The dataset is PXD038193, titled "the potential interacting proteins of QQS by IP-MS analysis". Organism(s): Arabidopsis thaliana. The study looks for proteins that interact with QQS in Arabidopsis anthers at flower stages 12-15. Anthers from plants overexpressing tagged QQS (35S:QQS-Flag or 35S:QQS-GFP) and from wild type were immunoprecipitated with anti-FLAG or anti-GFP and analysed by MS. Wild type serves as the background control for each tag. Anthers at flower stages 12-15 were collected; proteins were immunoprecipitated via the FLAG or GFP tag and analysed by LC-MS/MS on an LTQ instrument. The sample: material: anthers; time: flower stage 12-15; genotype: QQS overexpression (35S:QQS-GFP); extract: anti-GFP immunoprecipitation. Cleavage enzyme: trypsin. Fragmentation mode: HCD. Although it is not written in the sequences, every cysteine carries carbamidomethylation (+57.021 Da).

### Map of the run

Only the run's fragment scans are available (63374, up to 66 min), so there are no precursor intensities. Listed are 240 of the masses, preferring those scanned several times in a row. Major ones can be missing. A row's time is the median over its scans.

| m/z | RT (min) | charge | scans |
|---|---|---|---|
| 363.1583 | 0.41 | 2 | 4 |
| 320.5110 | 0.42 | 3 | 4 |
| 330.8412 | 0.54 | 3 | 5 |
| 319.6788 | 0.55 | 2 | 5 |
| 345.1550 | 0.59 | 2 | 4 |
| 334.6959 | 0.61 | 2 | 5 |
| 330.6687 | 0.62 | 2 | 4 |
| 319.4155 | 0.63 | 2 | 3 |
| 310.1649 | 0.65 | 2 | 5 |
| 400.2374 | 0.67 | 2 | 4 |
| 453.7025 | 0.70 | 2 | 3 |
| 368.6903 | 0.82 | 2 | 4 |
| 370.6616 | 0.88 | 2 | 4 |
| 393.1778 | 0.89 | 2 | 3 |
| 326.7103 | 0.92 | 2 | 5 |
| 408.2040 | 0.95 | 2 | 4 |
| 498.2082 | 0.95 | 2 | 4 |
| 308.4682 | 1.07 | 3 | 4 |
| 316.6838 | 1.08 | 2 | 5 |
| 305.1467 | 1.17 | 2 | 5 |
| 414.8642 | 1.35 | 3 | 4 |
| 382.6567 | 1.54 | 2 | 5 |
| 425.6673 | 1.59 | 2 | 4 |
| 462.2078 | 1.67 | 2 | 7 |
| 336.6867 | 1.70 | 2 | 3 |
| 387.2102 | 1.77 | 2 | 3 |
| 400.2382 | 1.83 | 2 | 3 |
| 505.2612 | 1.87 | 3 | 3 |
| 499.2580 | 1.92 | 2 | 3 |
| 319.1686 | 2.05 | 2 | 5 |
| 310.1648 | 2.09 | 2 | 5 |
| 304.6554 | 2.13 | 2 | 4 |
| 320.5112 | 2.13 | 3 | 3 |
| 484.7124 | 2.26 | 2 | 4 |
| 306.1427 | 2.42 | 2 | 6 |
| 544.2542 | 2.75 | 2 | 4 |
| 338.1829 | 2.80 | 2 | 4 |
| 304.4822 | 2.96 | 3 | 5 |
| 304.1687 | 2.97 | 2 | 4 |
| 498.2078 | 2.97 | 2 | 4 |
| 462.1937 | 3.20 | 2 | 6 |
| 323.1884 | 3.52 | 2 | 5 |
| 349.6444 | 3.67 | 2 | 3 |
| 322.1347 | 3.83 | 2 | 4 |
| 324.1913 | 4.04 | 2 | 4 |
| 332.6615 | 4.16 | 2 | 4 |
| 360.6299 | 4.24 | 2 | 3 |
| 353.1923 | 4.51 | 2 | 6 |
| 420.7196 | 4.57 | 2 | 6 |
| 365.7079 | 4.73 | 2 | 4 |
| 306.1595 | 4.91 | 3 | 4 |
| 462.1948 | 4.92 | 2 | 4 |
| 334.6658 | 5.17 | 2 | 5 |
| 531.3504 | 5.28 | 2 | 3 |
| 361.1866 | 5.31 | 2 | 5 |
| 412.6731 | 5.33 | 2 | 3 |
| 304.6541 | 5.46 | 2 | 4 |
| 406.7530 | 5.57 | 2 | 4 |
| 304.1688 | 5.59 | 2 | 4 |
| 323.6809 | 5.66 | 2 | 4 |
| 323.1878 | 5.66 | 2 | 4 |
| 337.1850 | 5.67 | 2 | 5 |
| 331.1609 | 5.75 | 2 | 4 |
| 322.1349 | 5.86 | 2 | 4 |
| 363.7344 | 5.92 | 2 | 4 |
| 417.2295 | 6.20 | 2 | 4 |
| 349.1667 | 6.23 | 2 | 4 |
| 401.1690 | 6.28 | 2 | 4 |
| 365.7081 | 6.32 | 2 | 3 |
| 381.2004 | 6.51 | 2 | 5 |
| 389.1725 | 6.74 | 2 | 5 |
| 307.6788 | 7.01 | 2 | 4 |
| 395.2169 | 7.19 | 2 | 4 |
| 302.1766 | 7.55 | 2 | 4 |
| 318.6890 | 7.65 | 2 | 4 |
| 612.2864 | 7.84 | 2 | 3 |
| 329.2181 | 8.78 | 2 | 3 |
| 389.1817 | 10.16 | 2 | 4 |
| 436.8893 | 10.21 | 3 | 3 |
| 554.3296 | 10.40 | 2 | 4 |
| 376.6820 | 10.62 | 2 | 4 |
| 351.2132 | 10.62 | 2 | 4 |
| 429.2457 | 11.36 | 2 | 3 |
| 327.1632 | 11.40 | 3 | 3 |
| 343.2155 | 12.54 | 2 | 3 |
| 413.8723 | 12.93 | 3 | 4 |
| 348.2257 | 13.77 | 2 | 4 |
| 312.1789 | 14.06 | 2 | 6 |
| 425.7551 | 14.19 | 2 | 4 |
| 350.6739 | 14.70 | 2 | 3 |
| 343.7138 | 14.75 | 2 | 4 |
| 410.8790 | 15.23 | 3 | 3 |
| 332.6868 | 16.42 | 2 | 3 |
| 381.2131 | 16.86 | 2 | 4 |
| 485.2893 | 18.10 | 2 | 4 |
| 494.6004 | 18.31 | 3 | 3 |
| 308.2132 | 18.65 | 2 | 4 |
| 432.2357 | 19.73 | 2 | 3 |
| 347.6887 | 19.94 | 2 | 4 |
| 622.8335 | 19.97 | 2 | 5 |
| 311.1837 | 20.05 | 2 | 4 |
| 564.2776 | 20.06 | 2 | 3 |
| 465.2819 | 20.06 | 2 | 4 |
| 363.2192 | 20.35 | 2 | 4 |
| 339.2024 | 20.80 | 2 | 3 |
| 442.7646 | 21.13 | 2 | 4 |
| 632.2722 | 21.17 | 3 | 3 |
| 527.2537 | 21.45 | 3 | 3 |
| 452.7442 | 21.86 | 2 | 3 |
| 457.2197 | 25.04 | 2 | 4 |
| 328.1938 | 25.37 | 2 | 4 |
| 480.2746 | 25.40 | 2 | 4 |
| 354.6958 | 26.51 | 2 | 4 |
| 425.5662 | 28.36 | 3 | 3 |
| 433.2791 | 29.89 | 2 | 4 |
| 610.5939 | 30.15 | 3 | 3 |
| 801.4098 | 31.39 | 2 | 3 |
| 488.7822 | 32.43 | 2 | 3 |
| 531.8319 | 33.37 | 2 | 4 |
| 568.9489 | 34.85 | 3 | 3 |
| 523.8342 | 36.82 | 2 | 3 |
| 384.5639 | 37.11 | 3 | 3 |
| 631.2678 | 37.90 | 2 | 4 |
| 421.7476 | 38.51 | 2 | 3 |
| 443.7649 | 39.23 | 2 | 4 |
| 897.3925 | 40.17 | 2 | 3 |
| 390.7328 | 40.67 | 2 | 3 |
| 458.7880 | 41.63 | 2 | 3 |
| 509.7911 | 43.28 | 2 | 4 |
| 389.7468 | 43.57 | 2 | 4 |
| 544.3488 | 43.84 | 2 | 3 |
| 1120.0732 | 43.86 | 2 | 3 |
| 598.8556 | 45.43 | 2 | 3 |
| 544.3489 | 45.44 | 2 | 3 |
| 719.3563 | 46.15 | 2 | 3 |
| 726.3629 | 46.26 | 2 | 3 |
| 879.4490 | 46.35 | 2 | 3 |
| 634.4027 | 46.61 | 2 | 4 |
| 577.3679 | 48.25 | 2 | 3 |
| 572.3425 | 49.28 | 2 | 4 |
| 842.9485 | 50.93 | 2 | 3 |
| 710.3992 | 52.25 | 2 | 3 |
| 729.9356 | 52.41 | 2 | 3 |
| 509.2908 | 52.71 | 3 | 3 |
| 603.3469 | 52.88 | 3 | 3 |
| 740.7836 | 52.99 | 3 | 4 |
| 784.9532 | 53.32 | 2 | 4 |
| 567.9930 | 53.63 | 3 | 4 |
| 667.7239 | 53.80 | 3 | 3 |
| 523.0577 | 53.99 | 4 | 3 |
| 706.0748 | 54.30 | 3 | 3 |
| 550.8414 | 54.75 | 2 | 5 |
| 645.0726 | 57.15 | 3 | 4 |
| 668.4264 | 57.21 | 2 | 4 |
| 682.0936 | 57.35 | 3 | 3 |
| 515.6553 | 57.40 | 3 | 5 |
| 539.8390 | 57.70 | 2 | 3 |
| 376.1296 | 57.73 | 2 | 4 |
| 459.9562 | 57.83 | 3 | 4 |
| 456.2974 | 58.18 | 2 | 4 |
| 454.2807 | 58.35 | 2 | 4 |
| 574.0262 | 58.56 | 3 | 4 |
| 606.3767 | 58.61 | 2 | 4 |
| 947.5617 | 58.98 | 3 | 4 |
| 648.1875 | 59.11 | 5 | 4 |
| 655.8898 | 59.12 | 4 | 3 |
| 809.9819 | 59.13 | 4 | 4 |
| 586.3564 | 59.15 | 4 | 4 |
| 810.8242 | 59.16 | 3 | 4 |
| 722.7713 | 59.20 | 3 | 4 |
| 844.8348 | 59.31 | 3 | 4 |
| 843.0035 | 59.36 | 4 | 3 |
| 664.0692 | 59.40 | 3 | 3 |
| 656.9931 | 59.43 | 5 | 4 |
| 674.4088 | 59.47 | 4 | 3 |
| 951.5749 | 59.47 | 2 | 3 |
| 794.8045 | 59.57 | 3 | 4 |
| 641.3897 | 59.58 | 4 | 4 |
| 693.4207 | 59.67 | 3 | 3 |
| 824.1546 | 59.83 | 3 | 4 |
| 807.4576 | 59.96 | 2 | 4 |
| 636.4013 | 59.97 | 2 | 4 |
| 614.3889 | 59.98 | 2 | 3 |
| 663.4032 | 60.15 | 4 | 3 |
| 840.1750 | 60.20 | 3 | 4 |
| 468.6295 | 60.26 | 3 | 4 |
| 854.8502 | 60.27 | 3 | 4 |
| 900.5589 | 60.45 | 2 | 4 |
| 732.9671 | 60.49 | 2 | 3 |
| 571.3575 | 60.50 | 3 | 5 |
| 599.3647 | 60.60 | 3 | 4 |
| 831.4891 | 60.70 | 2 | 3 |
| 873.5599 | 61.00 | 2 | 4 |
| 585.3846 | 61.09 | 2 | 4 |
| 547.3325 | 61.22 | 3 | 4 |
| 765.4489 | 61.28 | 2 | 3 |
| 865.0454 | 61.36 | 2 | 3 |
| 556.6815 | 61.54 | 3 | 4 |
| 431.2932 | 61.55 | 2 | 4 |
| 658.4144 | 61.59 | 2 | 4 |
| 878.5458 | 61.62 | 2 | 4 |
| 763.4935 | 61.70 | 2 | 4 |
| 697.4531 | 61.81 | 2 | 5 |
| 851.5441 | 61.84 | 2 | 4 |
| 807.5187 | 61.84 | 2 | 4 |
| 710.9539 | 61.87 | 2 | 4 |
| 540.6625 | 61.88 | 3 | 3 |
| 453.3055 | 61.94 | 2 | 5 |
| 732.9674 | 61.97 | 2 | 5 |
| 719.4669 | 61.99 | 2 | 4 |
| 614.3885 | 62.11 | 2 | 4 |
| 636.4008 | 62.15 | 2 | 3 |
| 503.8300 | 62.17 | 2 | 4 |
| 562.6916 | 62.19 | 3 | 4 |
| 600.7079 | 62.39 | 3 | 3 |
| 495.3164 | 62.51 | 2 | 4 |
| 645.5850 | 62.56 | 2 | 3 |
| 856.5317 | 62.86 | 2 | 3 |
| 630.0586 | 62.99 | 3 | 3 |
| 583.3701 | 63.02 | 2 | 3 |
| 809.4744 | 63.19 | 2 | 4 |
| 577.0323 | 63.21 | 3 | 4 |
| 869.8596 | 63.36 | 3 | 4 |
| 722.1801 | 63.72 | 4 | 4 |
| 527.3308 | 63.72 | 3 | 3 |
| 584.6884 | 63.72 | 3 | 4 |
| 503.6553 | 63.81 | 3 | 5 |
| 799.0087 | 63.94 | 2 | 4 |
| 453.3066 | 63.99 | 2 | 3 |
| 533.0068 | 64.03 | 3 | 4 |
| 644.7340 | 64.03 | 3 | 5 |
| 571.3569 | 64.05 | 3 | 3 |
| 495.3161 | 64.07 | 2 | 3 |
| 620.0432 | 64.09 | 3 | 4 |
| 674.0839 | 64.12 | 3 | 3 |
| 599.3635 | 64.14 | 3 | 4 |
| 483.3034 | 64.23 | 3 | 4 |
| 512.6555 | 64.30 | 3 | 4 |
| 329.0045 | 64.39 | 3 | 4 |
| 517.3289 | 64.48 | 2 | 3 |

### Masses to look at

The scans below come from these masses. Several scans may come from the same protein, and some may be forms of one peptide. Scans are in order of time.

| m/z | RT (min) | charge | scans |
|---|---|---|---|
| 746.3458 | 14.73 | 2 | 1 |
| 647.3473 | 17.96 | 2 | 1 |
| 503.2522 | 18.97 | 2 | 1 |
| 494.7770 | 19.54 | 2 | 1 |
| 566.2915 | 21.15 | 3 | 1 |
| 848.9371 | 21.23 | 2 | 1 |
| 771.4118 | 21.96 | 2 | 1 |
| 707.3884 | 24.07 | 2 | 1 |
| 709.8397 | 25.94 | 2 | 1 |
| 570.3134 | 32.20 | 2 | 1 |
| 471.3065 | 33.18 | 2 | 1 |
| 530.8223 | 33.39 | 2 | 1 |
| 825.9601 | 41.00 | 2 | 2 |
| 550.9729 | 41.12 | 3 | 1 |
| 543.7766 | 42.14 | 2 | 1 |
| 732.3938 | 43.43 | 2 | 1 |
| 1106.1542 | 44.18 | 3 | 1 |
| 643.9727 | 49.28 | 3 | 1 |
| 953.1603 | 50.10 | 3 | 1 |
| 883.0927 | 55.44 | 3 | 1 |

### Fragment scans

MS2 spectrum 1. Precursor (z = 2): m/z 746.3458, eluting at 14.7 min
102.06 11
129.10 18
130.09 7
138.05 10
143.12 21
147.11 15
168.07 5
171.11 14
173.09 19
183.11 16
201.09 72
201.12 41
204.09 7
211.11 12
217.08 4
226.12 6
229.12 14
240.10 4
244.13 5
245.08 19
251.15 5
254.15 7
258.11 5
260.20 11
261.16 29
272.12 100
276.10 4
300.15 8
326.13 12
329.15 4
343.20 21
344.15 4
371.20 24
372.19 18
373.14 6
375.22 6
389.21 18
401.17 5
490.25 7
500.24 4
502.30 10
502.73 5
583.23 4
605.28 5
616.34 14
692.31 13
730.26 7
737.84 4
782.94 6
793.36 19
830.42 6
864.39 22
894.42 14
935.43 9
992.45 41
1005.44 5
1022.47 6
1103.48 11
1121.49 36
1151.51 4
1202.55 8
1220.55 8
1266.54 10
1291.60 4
Ion assignments: imm(E) 102.06 | y1-H2O 129.10 | y1-NH3 130.09 | AV-CO internal 143.12 | y1 147.11 | AV internal 171.11 | a2 173.09 | b2 201.09 | VE-CO internal 201.12 | VE-H2O internal 211.11 | VE internal 229.12 | EGA-H2O internal 240.10 | a3 244.13 | EGA internal 258.11 | y2 260.20 | b3 272.12 | EAV internal 300.15 | EGAA internal 329.15 | a4 343.20 | DDL internal 344.15 | b4 371.20 | y3 375.22 | y4 490.25 | b5 500.24 | y5 605.28 | y6 692.31 | y7 793.36 | y8 864.39 | y9 935.43 | y10 992.45 | y11-H2O 1103.48 | y11 1121.49 | y12-H2O 1202.55 | y12 1220.55 | y13 1291.60
Best candidate: AEAVEGAATSDDDLK
Est. probability: 99%
Not ruled out: n/a
Source protein: SKP1-like protein 1A (SKP1A, Q39255)

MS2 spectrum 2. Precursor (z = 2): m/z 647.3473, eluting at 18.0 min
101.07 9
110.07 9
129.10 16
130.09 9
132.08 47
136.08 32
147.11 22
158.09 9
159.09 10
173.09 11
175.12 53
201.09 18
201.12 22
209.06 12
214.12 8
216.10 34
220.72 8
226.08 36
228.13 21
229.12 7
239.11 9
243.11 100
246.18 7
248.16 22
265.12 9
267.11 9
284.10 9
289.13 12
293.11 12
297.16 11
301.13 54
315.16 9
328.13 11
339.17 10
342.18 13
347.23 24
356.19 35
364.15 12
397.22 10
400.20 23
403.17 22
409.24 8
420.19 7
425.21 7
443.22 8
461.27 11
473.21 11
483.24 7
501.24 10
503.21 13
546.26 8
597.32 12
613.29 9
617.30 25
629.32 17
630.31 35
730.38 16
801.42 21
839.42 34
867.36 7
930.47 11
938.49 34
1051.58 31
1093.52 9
Ion assignments: imm(Q) 101.07 | y1-H2O 129.10 | y1-NH3 130.09 | imm(Y) 136.08 | y1 147.11 | b2-NH3 226.08 | b2 243.11 | y2 246.18 | b3-NH3 339.17 | VNQ internal 342.18 | b3 356.19 | y3 409.24 | y5 597.32 | y7 839.42 | y8 938.49 | y9 1051.58
Best candidate: NQLVNQSTYVK
Est. probability: 99%
Not ruled out: n/a
Source protein: Diacylglycerol kinase 5 (DGK5, Q9C5E5)

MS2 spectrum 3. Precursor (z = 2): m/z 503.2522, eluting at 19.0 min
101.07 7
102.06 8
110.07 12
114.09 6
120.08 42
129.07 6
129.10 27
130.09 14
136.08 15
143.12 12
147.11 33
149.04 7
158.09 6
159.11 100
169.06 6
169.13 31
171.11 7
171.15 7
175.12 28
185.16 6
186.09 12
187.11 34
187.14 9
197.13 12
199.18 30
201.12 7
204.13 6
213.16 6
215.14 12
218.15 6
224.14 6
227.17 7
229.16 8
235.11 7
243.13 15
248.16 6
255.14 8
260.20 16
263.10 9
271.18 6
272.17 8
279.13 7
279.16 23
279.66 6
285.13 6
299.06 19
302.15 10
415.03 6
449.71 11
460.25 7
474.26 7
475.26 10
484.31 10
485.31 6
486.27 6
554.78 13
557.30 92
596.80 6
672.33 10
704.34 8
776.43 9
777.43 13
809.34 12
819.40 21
Ion assignments: imm(F) 120.08 | y1-NH3 158.09 | a2 159.11 | y1 175.12 | b2 187.11 | FD-CO internal 235.11 | y2-NH3 255.14 | FD internal 263.10 | y2 272.17 | y4 460.25 | y5 557.30 | y6 672.33 | y7 819.40
Best candidate: SVFDPSTPR
Est. probability: 99%
Not ruled out: n/a
Source protein: Diacylglycerol kinase 5 (DGK5, Q9C5E5)

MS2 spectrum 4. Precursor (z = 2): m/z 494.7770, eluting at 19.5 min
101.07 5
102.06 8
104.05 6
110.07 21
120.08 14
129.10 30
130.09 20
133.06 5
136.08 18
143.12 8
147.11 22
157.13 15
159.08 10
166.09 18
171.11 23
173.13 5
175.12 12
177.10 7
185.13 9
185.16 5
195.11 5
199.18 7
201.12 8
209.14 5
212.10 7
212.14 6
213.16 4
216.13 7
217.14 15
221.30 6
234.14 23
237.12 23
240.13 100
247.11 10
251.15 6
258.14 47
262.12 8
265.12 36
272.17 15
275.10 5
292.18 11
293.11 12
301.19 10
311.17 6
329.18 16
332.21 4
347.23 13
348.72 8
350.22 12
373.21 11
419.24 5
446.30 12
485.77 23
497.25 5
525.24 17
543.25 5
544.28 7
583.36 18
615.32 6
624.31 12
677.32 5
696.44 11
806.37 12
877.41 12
Ion assignments: a1 102.06 | imm(H) 110.07 | y1-H2O 129.10 | y1-NH3 130.09 | imm(Y) 136.08 | y1 147.11 | y2-H2O 216.13 | y2 234.14 | a2 265.12 | b2-H2O 275.10 | y5++ 292.18 | b2 293.11 | y3 347.23 | y6++ 348.72 | LHV internal 350.22 | y4 446.30 | p-H2O++ 485.77 | b4-H2O 525.24 | b4 543.25 | y5 583.36 | b5-H2O 624.31 | y6 696.44
Best candidate: EYLHVLSK
Est. probability: 99%
Not ruled out: n/a
Source protein: Anther-specific proline-rich protein APG (APG, P40602)
Another precursor seems to contribute: IAEEEMLR, charge 2, m/z 495.75; its peaks: y1 175.12 | b2 185.13 | y3 419.24 | y5 677.32 | y6 806.37 | y7 877.41

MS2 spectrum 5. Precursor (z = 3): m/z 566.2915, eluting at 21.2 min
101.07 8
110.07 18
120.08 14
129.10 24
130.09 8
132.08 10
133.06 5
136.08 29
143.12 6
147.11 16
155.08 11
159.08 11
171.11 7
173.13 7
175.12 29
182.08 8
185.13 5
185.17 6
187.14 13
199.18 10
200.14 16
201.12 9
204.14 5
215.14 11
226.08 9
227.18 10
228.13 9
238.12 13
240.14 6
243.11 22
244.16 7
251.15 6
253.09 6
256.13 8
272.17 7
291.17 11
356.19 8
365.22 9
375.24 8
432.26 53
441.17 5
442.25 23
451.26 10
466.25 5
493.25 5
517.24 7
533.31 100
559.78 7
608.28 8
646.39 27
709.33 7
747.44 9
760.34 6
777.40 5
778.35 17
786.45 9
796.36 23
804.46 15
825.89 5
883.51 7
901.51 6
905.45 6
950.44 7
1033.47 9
Ion assignments: imm(Q) 101.07 | imm(H) 110.07 | PG internal 155.08 | GT internal 159.08 | SI-CO internal 173.13 | y1 175.12 | TL-CO internal 187.14 | SI internal 201.12 | TL internal 215.14 | b2-NH3 226.08 | PGT-H2O internal 238.12 | b2 243.11 | IH internal 251.15 | HD internal 253.09 | PGT internal 256.13 | b3 356.19 | y7-H2O++ 365.22 | y3 375.24 | y4 432.26 | HDTS internal 441.17 | y9-H2O++ 442.25 | y9++ 451.26 | b4 493.25 | b10-H2O++ 517.24 | y5 533.31 | b5 608.28 | y6 646.39 | b6 709.33 | y7 747.44 | b7-H2O 778.35 | y8-H2O 786.45 | b7 796.36 | y8 804.46 | y9-H2O 883.51 | y9 901.51 | b9 950.44 | b10-H2O 1033.47
Best candidate: NQIHDTSPGTLTGSIR
Est. probability: 99%
Not ruled out: n/a
Source protein: Probable galactinol--sucrose galactosyltransferase 2 (RFS2, Q94A08)

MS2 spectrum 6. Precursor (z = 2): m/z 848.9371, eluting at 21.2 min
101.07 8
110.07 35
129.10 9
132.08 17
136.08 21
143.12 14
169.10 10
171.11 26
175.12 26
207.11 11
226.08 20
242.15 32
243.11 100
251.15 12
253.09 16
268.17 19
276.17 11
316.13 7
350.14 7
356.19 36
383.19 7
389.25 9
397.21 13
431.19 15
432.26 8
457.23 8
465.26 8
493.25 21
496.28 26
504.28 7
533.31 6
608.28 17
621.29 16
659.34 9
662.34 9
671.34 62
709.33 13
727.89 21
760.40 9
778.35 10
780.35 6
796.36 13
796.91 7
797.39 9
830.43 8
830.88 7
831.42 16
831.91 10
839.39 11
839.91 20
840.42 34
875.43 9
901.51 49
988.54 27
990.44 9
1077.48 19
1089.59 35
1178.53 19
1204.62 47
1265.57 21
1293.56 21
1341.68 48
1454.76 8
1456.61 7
Same neutral mass as scan 5, at another charge and at about the same time. The peaks in common include that scan's b4, b5, b6, b7, y1, y4, y5 and y9.
Ion assignments: imm(Q) 101.07 | imm(H) 110.07 | y1 175.12 | b2-NH3 226.08 | b2 243.11 | IH internal 251.15 | HD internal 253.09 | b3 356.19 | y4 432.26 | a4 465.26 | b4 493.25 | y5 533.31 | b5 608.28 | y13-H2O++ 662.34 | y13++ 671.34 | b6 709.33 | y14++ 727.89 | b7-H2O 778.35 | b7 796.36 | p-NH3++ 840.42 | y9 901.51 | y10 988.54 | y11 1089.59 | y12 1204.62 | y13 1341.68 | y14 1454.76
Best candidate: NQIHDTSPGTLTGSIR
Est. probability: 99%
Not ruled out: n/a
Source protein: Probable galactinol--sucrose galactosyltransferase 2 (RFS2, Q94A08)
Another precursor seems to contribute: GLAYDTSDDQQDITR, charge 2, m/z 849.38; its peaks: b2 171.11 | b3 242.15 | y2 276.17 | y3 389.25 | y4 504.28 | b6 621.29 | y6 760.40 | y7 875.43 | y8 990.44 | y9 1077.48 | y10 1178.53 | y11 1293.56 | y12 1456.61

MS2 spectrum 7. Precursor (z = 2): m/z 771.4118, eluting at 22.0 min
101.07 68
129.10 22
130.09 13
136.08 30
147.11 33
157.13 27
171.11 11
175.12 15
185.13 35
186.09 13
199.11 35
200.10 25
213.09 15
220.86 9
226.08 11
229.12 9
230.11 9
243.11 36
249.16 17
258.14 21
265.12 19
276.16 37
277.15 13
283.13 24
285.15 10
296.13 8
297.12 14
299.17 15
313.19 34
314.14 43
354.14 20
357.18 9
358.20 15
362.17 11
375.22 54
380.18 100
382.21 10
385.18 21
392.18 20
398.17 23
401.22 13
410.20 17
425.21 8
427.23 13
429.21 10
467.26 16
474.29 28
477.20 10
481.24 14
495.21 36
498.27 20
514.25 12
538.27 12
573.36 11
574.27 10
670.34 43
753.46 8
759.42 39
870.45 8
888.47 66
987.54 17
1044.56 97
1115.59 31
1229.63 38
Ion assignments: imm(Q) 101.07 | y1-H2O 129.10 | y1-NH3 130.09 | y1 147.11 | a2 157.13 | b2 185.13 | NA internal 186.09 | AQ internal 200.10 | VE internal 229.12 | QN internal 243.11 | y2-H2O 258.14 | y2 276.16 | b3 313.19 | y3-NH3 358.20 | y3 375.22 | b4-NH3 410.20 | b4 427.23 | y4 474.29 | b5-NH3 481.24 | b5 498.27 | y5 573.36 | y13-H2O++ 670.34 | y7 759.42 | y8-H2O 870.45 | y8 888.47 | y9 987.54 | y10 1044.56 | y11 1115.59 | y12 1229.63
Best candidate: IAQNAGVEGEVVVEK
Est. probability: 99%
Not ruled out: n/a
Source protein: Chaperonin 60 subunit alpha 1, chloroplastic (CPN60A1, P21238)

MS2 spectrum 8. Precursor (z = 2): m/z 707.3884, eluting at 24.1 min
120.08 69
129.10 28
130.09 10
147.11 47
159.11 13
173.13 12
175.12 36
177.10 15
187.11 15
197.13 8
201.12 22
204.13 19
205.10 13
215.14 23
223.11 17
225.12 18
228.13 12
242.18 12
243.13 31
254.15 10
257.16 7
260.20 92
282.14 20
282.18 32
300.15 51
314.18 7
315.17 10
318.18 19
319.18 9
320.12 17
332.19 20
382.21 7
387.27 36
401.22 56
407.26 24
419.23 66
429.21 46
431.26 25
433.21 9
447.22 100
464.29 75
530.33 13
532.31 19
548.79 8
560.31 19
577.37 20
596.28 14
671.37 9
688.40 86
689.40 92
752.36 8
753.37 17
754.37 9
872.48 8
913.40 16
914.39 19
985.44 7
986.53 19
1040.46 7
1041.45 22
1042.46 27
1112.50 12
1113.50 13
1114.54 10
Ion assignments: y1-H2O 129.10 | y1-NH3 130.09 | y1 147.11 | a2 173.13 | y2-NH3 187.11 | b2 201.12 | y2 204.13 | b3-H2O 282.18 | y3-H2O 314.18 | y3-NH3 315.17 | y3 332.19 | y4 431.26 | y5 530.33 | y10-H2O++ 548.79 | y8 872.48 | y9 986.53
Best candidate: ISVQNDNLVVQGK
Est. probability: 99%
Not ruled out: n/a
Source protein: Probable galactinol--sucrose galactosyltransferase 2 (RFS2, Q94A08)

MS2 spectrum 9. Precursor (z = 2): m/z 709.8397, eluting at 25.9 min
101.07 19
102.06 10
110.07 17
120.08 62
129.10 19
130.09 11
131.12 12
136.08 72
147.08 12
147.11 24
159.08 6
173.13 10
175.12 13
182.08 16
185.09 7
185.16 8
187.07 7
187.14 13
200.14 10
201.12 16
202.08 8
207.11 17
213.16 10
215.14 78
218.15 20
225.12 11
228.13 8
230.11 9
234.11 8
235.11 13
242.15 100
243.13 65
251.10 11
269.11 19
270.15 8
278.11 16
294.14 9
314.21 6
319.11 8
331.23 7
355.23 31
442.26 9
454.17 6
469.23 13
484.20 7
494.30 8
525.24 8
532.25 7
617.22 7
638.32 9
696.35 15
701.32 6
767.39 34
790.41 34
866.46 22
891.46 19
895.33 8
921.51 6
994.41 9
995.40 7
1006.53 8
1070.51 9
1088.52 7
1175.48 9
Ion assignments: imm(F) 120.08 | y1-H2O 129.10 | y1-NH3 130.09 | imm(Y) 136.08 | y1 147.11 | y2-H2O 200.14 | y2-NH3 201.12 | a2 207.11 | y2 218.15 | b2 235.11 | y3-NH3 314.21 | NGM(ox) internal 319.11 | y3 331.23 | y6 696.35 | p-NH3++ 701.32 | y7 767.39 | y8 866.46 | y10 1070.51
Best candidate: FSNGM(ox)VASDYLAK
Est. probability: 90%
Not ruled out: n/a
Source protein: Anther-specific proline-rich protein APG (APG, P40602)

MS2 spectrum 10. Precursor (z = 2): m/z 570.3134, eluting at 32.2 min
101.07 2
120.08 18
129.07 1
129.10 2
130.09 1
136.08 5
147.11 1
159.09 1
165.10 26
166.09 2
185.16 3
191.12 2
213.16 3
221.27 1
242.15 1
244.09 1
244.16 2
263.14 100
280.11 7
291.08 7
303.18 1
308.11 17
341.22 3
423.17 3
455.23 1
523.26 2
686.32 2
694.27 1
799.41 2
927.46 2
Ion assignments: imm(Q) 101.07 | imm(Y) 136.08 | a2 185.16 | b2 213.16 | y3 303.18 | b3 341.22 | y5 523.26 | y6 686.32 | y7 799.41 | y8 927.46
Best candidate: VLQLYGYGAR
Est. probability: 90%
Not ruled out: n/a
Source protein: Anther-specific proline-rich protein APG (APG, P40602)

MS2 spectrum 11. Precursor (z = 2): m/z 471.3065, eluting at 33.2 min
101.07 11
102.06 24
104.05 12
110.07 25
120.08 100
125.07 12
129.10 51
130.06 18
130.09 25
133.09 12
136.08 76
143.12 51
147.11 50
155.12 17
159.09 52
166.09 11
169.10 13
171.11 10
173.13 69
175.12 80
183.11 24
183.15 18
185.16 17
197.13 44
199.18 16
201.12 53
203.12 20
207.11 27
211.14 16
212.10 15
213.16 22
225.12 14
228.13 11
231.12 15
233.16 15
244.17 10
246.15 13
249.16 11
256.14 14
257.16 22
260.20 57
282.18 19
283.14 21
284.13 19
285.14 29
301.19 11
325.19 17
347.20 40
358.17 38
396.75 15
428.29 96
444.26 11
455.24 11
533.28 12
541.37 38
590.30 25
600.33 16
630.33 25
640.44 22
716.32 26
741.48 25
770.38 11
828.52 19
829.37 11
Ion assignments: y1-H2O 129.10 | y1-NH3 130.09 | y1 147.11 | a2 173.13 | b2-H2O 183.11 | b2 201.12 | y2 260.20 | IPA internal 282.18 | y4 428.29 | y5 541.37 | y6 640.44 | y7 741.48 | y8 828.52
Best candidate: LSTVIPAIK
Est. probability: 99%
Not ruled out: n/a
Source protein: Chaperonin 60 subunit alpha 1, chloroplastic (CPN60A1, P21238)

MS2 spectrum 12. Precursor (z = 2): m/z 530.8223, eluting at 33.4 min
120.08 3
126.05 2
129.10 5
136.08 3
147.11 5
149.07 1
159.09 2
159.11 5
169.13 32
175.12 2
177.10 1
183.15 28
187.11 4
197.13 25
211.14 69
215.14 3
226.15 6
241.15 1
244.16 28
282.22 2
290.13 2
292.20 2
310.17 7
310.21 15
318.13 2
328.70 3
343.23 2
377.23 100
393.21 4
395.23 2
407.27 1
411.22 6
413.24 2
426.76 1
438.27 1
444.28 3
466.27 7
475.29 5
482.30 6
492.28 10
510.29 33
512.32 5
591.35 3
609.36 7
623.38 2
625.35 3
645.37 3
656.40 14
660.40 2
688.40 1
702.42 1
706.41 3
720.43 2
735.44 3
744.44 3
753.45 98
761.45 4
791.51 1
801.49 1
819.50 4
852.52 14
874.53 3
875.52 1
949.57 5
Ion assignments: a2 159.11 | y1 175.12 | b2 187.11 | y6 660.40 | y7 761.45 | y8 874.53
Best candidate: SVITTTGLLR
Est. probability: 90%
Not ruled out: n/a
Source protein: L-ascorbate oxidase pectinesterase-like protein pollen-specific protein-like (SKS11, Q9LJF2)

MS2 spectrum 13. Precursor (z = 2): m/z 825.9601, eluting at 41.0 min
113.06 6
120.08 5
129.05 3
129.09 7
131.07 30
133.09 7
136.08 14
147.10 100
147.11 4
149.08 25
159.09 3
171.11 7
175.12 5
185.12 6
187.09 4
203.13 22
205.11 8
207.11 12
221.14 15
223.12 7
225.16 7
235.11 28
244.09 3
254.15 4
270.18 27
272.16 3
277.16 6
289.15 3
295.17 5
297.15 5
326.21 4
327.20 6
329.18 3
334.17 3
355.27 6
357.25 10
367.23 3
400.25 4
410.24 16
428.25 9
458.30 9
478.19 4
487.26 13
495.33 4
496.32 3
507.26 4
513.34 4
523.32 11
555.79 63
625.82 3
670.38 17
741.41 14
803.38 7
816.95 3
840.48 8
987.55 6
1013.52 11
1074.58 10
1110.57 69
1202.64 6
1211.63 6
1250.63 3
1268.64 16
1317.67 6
Ion assignments: b2 171.11 | y1 175.12 | IGT-H2O internal 254.15 | b3 270.18 | IGT internal 272.16 | GVIG internal 327.20 | y4 487.26 | y9++ 507.26 | b6-H2O 523.32 | y10++ 555.79 | y7 803.38 | p-H2O++ 816.95 | y9 1013.52 | y10 1110.57 | y11 1211.63 | y12-H2O 1250.63 | y12 1268.64
Best candidate: IGVIGTPPLGCVPSQR
Est. probability: 90%
Not ruled out: n/a
Source protein: Anther-specific proline-rich protein APG (APG, P40602)

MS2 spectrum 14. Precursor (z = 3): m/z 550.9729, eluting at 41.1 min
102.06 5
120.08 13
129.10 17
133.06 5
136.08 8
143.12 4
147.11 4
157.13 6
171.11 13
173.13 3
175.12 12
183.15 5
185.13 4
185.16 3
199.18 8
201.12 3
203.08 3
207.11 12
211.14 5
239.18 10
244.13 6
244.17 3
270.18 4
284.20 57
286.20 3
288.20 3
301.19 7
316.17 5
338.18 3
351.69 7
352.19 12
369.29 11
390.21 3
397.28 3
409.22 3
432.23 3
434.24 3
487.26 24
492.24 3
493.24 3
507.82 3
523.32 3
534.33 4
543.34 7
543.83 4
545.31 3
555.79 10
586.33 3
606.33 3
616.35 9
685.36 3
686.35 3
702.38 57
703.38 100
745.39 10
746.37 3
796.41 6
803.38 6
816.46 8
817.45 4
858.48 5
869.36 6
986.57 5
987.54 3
The same neutral mass as scan 13, in a different charge state and at about the same time. The peaks in common include scan 13's b2, b3, y1, y4, y7 and y10++.
Ion assignments: a2 143.12 | b2 171.11 | y1 175.12 | y4++ 244.13 | b3 270.18 | y3 390.21 | y4 487.26 | b6-H2O 523.32 | y10++ 555.79 | y5 586.33 | y7 803.38
Best candidate: IGVIGTPPLGCVPSQR
Est. probability: 99%
Not ruled out: n/a
Source protein: Anther-specific proline-rich protein APG (APG, P40602)
Another precursor seems to contribute: VKPSSPAELEALMGPK, charge 3, m/z 551.97; its peaks: y1 147.11 | y2 244.17 | y3 301.19 | y4 432.23 | y6 616.35 | y7 745.39 | b8 796.41 | y8 858.48

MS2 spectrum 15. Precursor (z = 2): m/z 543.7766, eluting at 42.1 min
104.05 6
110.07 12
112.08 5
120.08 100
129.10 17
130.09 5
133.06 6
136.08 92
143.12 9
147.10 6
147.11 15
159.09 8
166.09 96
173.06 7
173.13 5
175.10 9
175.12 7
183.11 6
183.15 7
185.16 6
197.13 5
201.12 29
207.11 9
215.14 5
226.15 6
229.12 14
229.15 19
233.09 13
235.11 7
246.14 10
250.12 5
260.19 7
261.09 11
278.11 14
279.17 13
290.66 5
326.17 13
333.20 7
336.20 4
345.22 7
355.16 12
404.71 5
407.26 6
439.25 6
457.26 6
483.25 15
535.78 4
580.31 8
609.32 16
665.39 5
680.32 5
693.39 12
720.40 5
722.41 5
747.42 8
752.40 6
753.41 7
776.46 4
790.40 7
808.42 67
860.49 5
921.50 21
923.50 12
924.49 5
Ion assignments: imm(F) 120.08 | y1-H2O 129.10 | y1-NH3 130.09 | imm(Y) 136.08 | y1 147.11 | a2 250.12 | y2 260.19 | b2-NH3 261.09 | b2 278.11 | y3 407.26 | y5 609.32 | y6 722.41
Best candidate: YNSLSDFLK
Est. probability: 99%
Not ruled out: n/a
Source protein: Diacylglycerol kinase 5 (DGK5, Q9C5E5)

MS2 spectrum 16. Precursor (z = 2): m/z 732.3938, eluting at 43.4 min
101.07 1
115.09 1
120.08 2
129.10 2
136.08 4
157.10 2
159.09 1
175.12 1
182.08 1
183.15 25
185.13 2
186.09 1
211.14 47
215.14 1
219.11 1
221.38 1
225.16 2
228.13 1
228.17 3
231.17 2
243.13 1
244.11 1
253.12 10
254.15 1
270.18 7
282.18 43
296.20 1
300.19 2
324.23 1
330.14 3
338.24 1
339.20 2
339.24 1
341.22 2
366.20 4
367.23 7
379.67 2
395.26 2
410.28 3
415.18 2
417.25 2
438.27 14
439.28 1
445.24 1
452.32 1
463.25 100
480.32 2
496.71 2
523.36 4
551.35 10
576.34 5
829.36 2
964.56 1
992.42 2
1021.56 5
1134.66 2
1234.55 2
Ion assignments: imm(Q) 101.07 | imm(Y) 136.08 | y1 175.12 | b4 330.14 | y8 964.56 | y9 1021.56 | y10 1134.66
Best candidate: SGGQLGGELILTYR
Est. probability: 70%
Not ruled out: n/a
Source protein: Diacylglycerol kinase 5 (DGK5, Q9C5E5), if the peptide is right

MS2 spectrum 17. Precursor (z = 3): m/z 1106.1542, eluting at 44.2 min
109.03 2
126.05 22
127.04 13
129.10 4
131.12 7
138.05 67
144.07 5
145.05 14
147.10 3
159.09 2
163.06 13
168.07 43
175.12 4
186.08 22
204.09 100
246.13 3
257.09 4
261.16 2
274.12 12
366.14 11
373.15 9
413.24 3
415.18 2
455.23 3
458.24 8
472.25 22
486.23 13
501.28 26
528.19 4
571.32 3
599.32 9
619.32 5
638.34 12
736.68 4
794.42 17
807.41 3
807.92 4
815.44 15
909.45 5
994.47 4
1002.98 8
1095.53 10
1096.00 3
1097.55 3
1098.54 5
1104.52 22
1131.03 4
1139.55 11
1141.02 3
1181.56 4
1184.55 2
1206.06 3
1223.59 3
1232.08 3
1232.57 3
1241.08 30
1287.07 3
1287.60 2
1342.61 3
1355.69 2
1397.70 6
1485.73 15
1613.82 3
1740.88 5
Ion assignments: ox HexNAc fragment 138.05 | ox HexNAc fragment 144.07 | imm(W) 159.09 | ox HexNAc-2H2O 168.07 | y1 175.12 | ox HexNAc-H2O 186.08 | ox HexNAc 204.09 | a2 246.13 | b2 274.12 | ox HexHexNAc 366.14 | y8++ 455.23 | y4 501.28 | ox Hex2HexNAc 528.19 | y5 638.34 | y7 794.42 | y8 909.45 | y17-NH3++ 994.47 | y17++ 1002.98 | y9 1095.53 | Y1++ 1241.08 | Y2++ 1342.61 | y11 1355.69
Best candidate: ICPNTSSYLFWDGVHPTQR plus an N-glycan near 1038 Da; its composition is open
Est. probability: 90%
Not ruled out: n/a
Source protein: Anther-specific proline-rich protein APG (APG, P40602)

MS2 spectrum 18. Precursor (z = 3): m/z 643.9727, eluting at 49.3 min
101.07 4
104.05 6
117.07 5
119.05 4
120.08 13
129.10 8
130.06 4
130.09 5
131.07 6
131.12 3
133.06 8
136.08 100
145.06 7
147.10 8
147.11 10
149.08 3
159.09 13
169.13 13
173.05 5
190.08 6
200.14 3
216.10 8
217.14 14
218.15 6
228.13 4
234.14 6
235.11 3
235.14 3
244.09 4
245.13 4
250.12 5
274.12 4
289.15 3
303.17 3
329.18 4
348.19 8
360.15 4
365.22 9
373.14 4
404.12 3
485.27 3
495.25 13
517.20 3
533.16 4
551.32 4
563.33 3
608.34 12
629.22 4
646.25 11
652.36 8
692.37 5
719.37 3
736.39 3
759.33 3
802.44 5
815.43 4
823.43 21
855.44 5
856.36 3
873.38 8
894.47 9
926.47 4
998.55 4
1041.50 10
Ion assignments: imm(Q) 101.07 | imm(F) 120.08 | y1-H2O 129.10 | y1-NH3 130.09 | imm(Y) 136.08 | y1 147.11 | LN-CO internal 200.14 | SQ internal 216.10 | LN internal 228.13 | y2 234.14 | YA internal 235.11 | NE internal 244.09 | b2 274.12 | SQL internal 329.18 | y3 348.19 | NEE internal 373.14 | CNE internal 404.12 | y4 495.25 | b4 517.20 | CNEE internal 533.16 | y5 608.34 | b5-NH3 629.22 | b5 646.25 | y6-NH3 719.37 | y6 736.39 | b6 759.33 | y7 823.43 | b7 873.38 | y8 894.47
Best candidate: ICNEELNYASQLFNSK
Est. probability: 99%
Not ruled out: n/a
Source protein: Anther-specific proline-rich protein APG (APG, P40602)

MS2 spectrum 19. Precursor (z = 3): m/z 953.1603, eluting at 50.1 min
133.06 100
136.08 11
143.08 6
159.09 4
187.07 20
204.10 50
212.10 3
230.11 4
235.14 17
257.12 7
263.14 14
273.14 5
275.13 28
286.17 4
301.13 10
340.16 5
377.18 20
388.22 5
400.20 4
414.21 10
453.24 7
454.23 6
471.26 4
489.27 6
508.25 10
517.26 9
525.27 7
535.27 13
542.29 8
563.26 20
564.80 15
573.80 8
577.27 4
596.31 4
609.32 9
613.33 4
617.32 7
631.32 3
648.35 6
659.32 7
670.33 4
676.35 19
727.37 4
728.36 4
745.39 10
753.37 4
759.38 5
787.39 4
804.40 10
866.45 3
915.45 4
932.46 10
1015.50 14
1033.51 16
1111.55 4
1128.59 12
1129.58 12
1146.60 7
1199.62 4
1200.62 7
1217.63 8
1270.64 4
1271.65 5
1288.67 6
Ion assignments: none
Best candidate: none found

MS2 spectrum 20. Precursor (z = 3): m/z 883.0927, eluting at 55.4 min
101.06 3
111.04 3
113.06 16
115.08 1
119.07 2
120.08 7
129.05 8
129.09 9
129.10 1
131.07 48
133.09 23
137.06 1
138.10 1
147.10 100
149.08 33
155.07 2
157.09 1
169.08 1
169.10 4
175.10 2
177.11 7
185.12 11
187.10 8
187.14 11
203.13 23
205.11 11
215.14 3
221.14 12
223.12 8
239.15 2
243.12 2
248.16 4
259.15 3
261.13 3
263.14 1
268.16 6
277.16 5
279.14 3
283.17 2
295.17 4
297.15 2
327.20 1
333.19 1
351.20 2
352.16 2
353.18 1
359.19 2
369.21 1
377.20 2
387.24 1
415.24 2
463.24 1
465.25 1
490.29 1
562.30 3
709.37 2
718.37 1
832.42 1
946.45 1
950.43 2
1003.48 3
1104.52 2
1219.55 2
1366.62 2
Ion assignments: imm(F) 120.08 | y1-H2O 129.10 | a2 187.14 | b2 215.14 | y2 248.16 | y3-H2O 359.19 | y3 377.20 | y4 490.29 | y6 718.37 | y7 832.42 | y8 946.45 | y9 1003.48 | y10 1104.52 | y11 1219.55 | y12 1366.62
Best candidate: TIPAVFFFGDSVFDTGNNNNLETK
Est. probability: 90%
Not ruled out: n/a
Source protein: Anther-specific proline-rich protein APG (APG, P40602)

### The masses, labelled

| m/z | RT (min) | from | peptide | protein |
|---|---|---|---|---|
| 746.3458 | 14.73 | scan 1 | AEAVEGAATSDDDLK | SKP1A |
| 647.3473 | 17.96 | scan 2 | NQLVNQSTYVK | DGK5 |
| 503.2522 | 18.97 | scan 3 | SVFDPSTPR | DGK5 |
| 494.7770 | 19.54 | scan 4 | EYLHVLSK | APG |
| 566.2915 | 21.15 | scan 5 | NQIHDTSPGTLTGSIR | RFS2 |
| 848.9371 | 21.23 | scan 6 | NQIHDTSPGTLTGSIR | RFS2 |
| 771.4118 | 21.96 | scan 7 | IAQNAGVEGEVVVEK | CPN60A1 |
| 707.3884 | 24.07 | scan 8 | ISVQNDNLVVQGK | RFS2 |
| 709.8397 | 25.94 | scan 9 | FSNGM(ox)VASDYLAK | APG |
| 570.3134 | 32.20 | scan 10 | VLQLYGYGAR | APG |
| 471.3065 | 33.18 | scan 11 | LSTVIPAIK | CPN60A1 |
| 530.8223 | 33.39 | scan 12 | SVITTTGLLR | SKS11 |
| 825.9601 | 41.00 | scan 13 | IGVIGTPPLGCVPSQR | APG |
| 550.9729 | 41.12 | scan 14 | IGVIGTPPLGCVPSQR | APG |
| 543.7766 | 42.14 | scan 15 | YNSLSDFLK | DGK5 |
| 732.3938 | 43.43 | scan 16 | SGGQLGGELILTYR (uncertain) | DGK5, if the peptide is right |
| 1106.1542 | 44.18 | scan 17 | ICPNTSSYLFWDGVHPTQR carrying about 1038 Da of N-glycan of unsettled composition | APG |
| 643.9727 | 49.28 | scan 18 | ICNEELNYASQLFNSK | APG |
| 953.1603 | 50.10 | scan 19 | no label | - |
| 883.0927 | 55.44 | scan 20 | TIPAVFFFGDSVFDTGNNNNLETK | APG |

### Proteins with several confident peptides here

- Scans 2, 3 and 15: 3 peptides of Diacylglycerol kinase 5 (DGK5, Q9C5E5). These scans cover residues 4-12, 261-271 and 440-448 of its 509 residues. Scan 16 may belong here too.
- Scans 4, 9, 10, 13, 14, 17, 18 and 20: 7 peptides of Anther-specific proline-rich protein APG (APG, P40602). These scans cover residues 201-224, 245-257, 386-395, 397-412, 418-433, 497-515 and 527-534 of its 534 residues.
- Scans 5, 6 and 8: 2 peptides of Probable galactinol--sucrose galactosyltransferase 2 (RFS2, Q94A08). These scans cover residues 7-19 and 583-598 of its 773 residues.
- Scans 7 and 11: 2 peptides of Chaperonin 60 subunit alpha 1, chloroplastic (CPN60A1, P21238). These scans cover residues 466-474 and 500-514 of its 586 residues.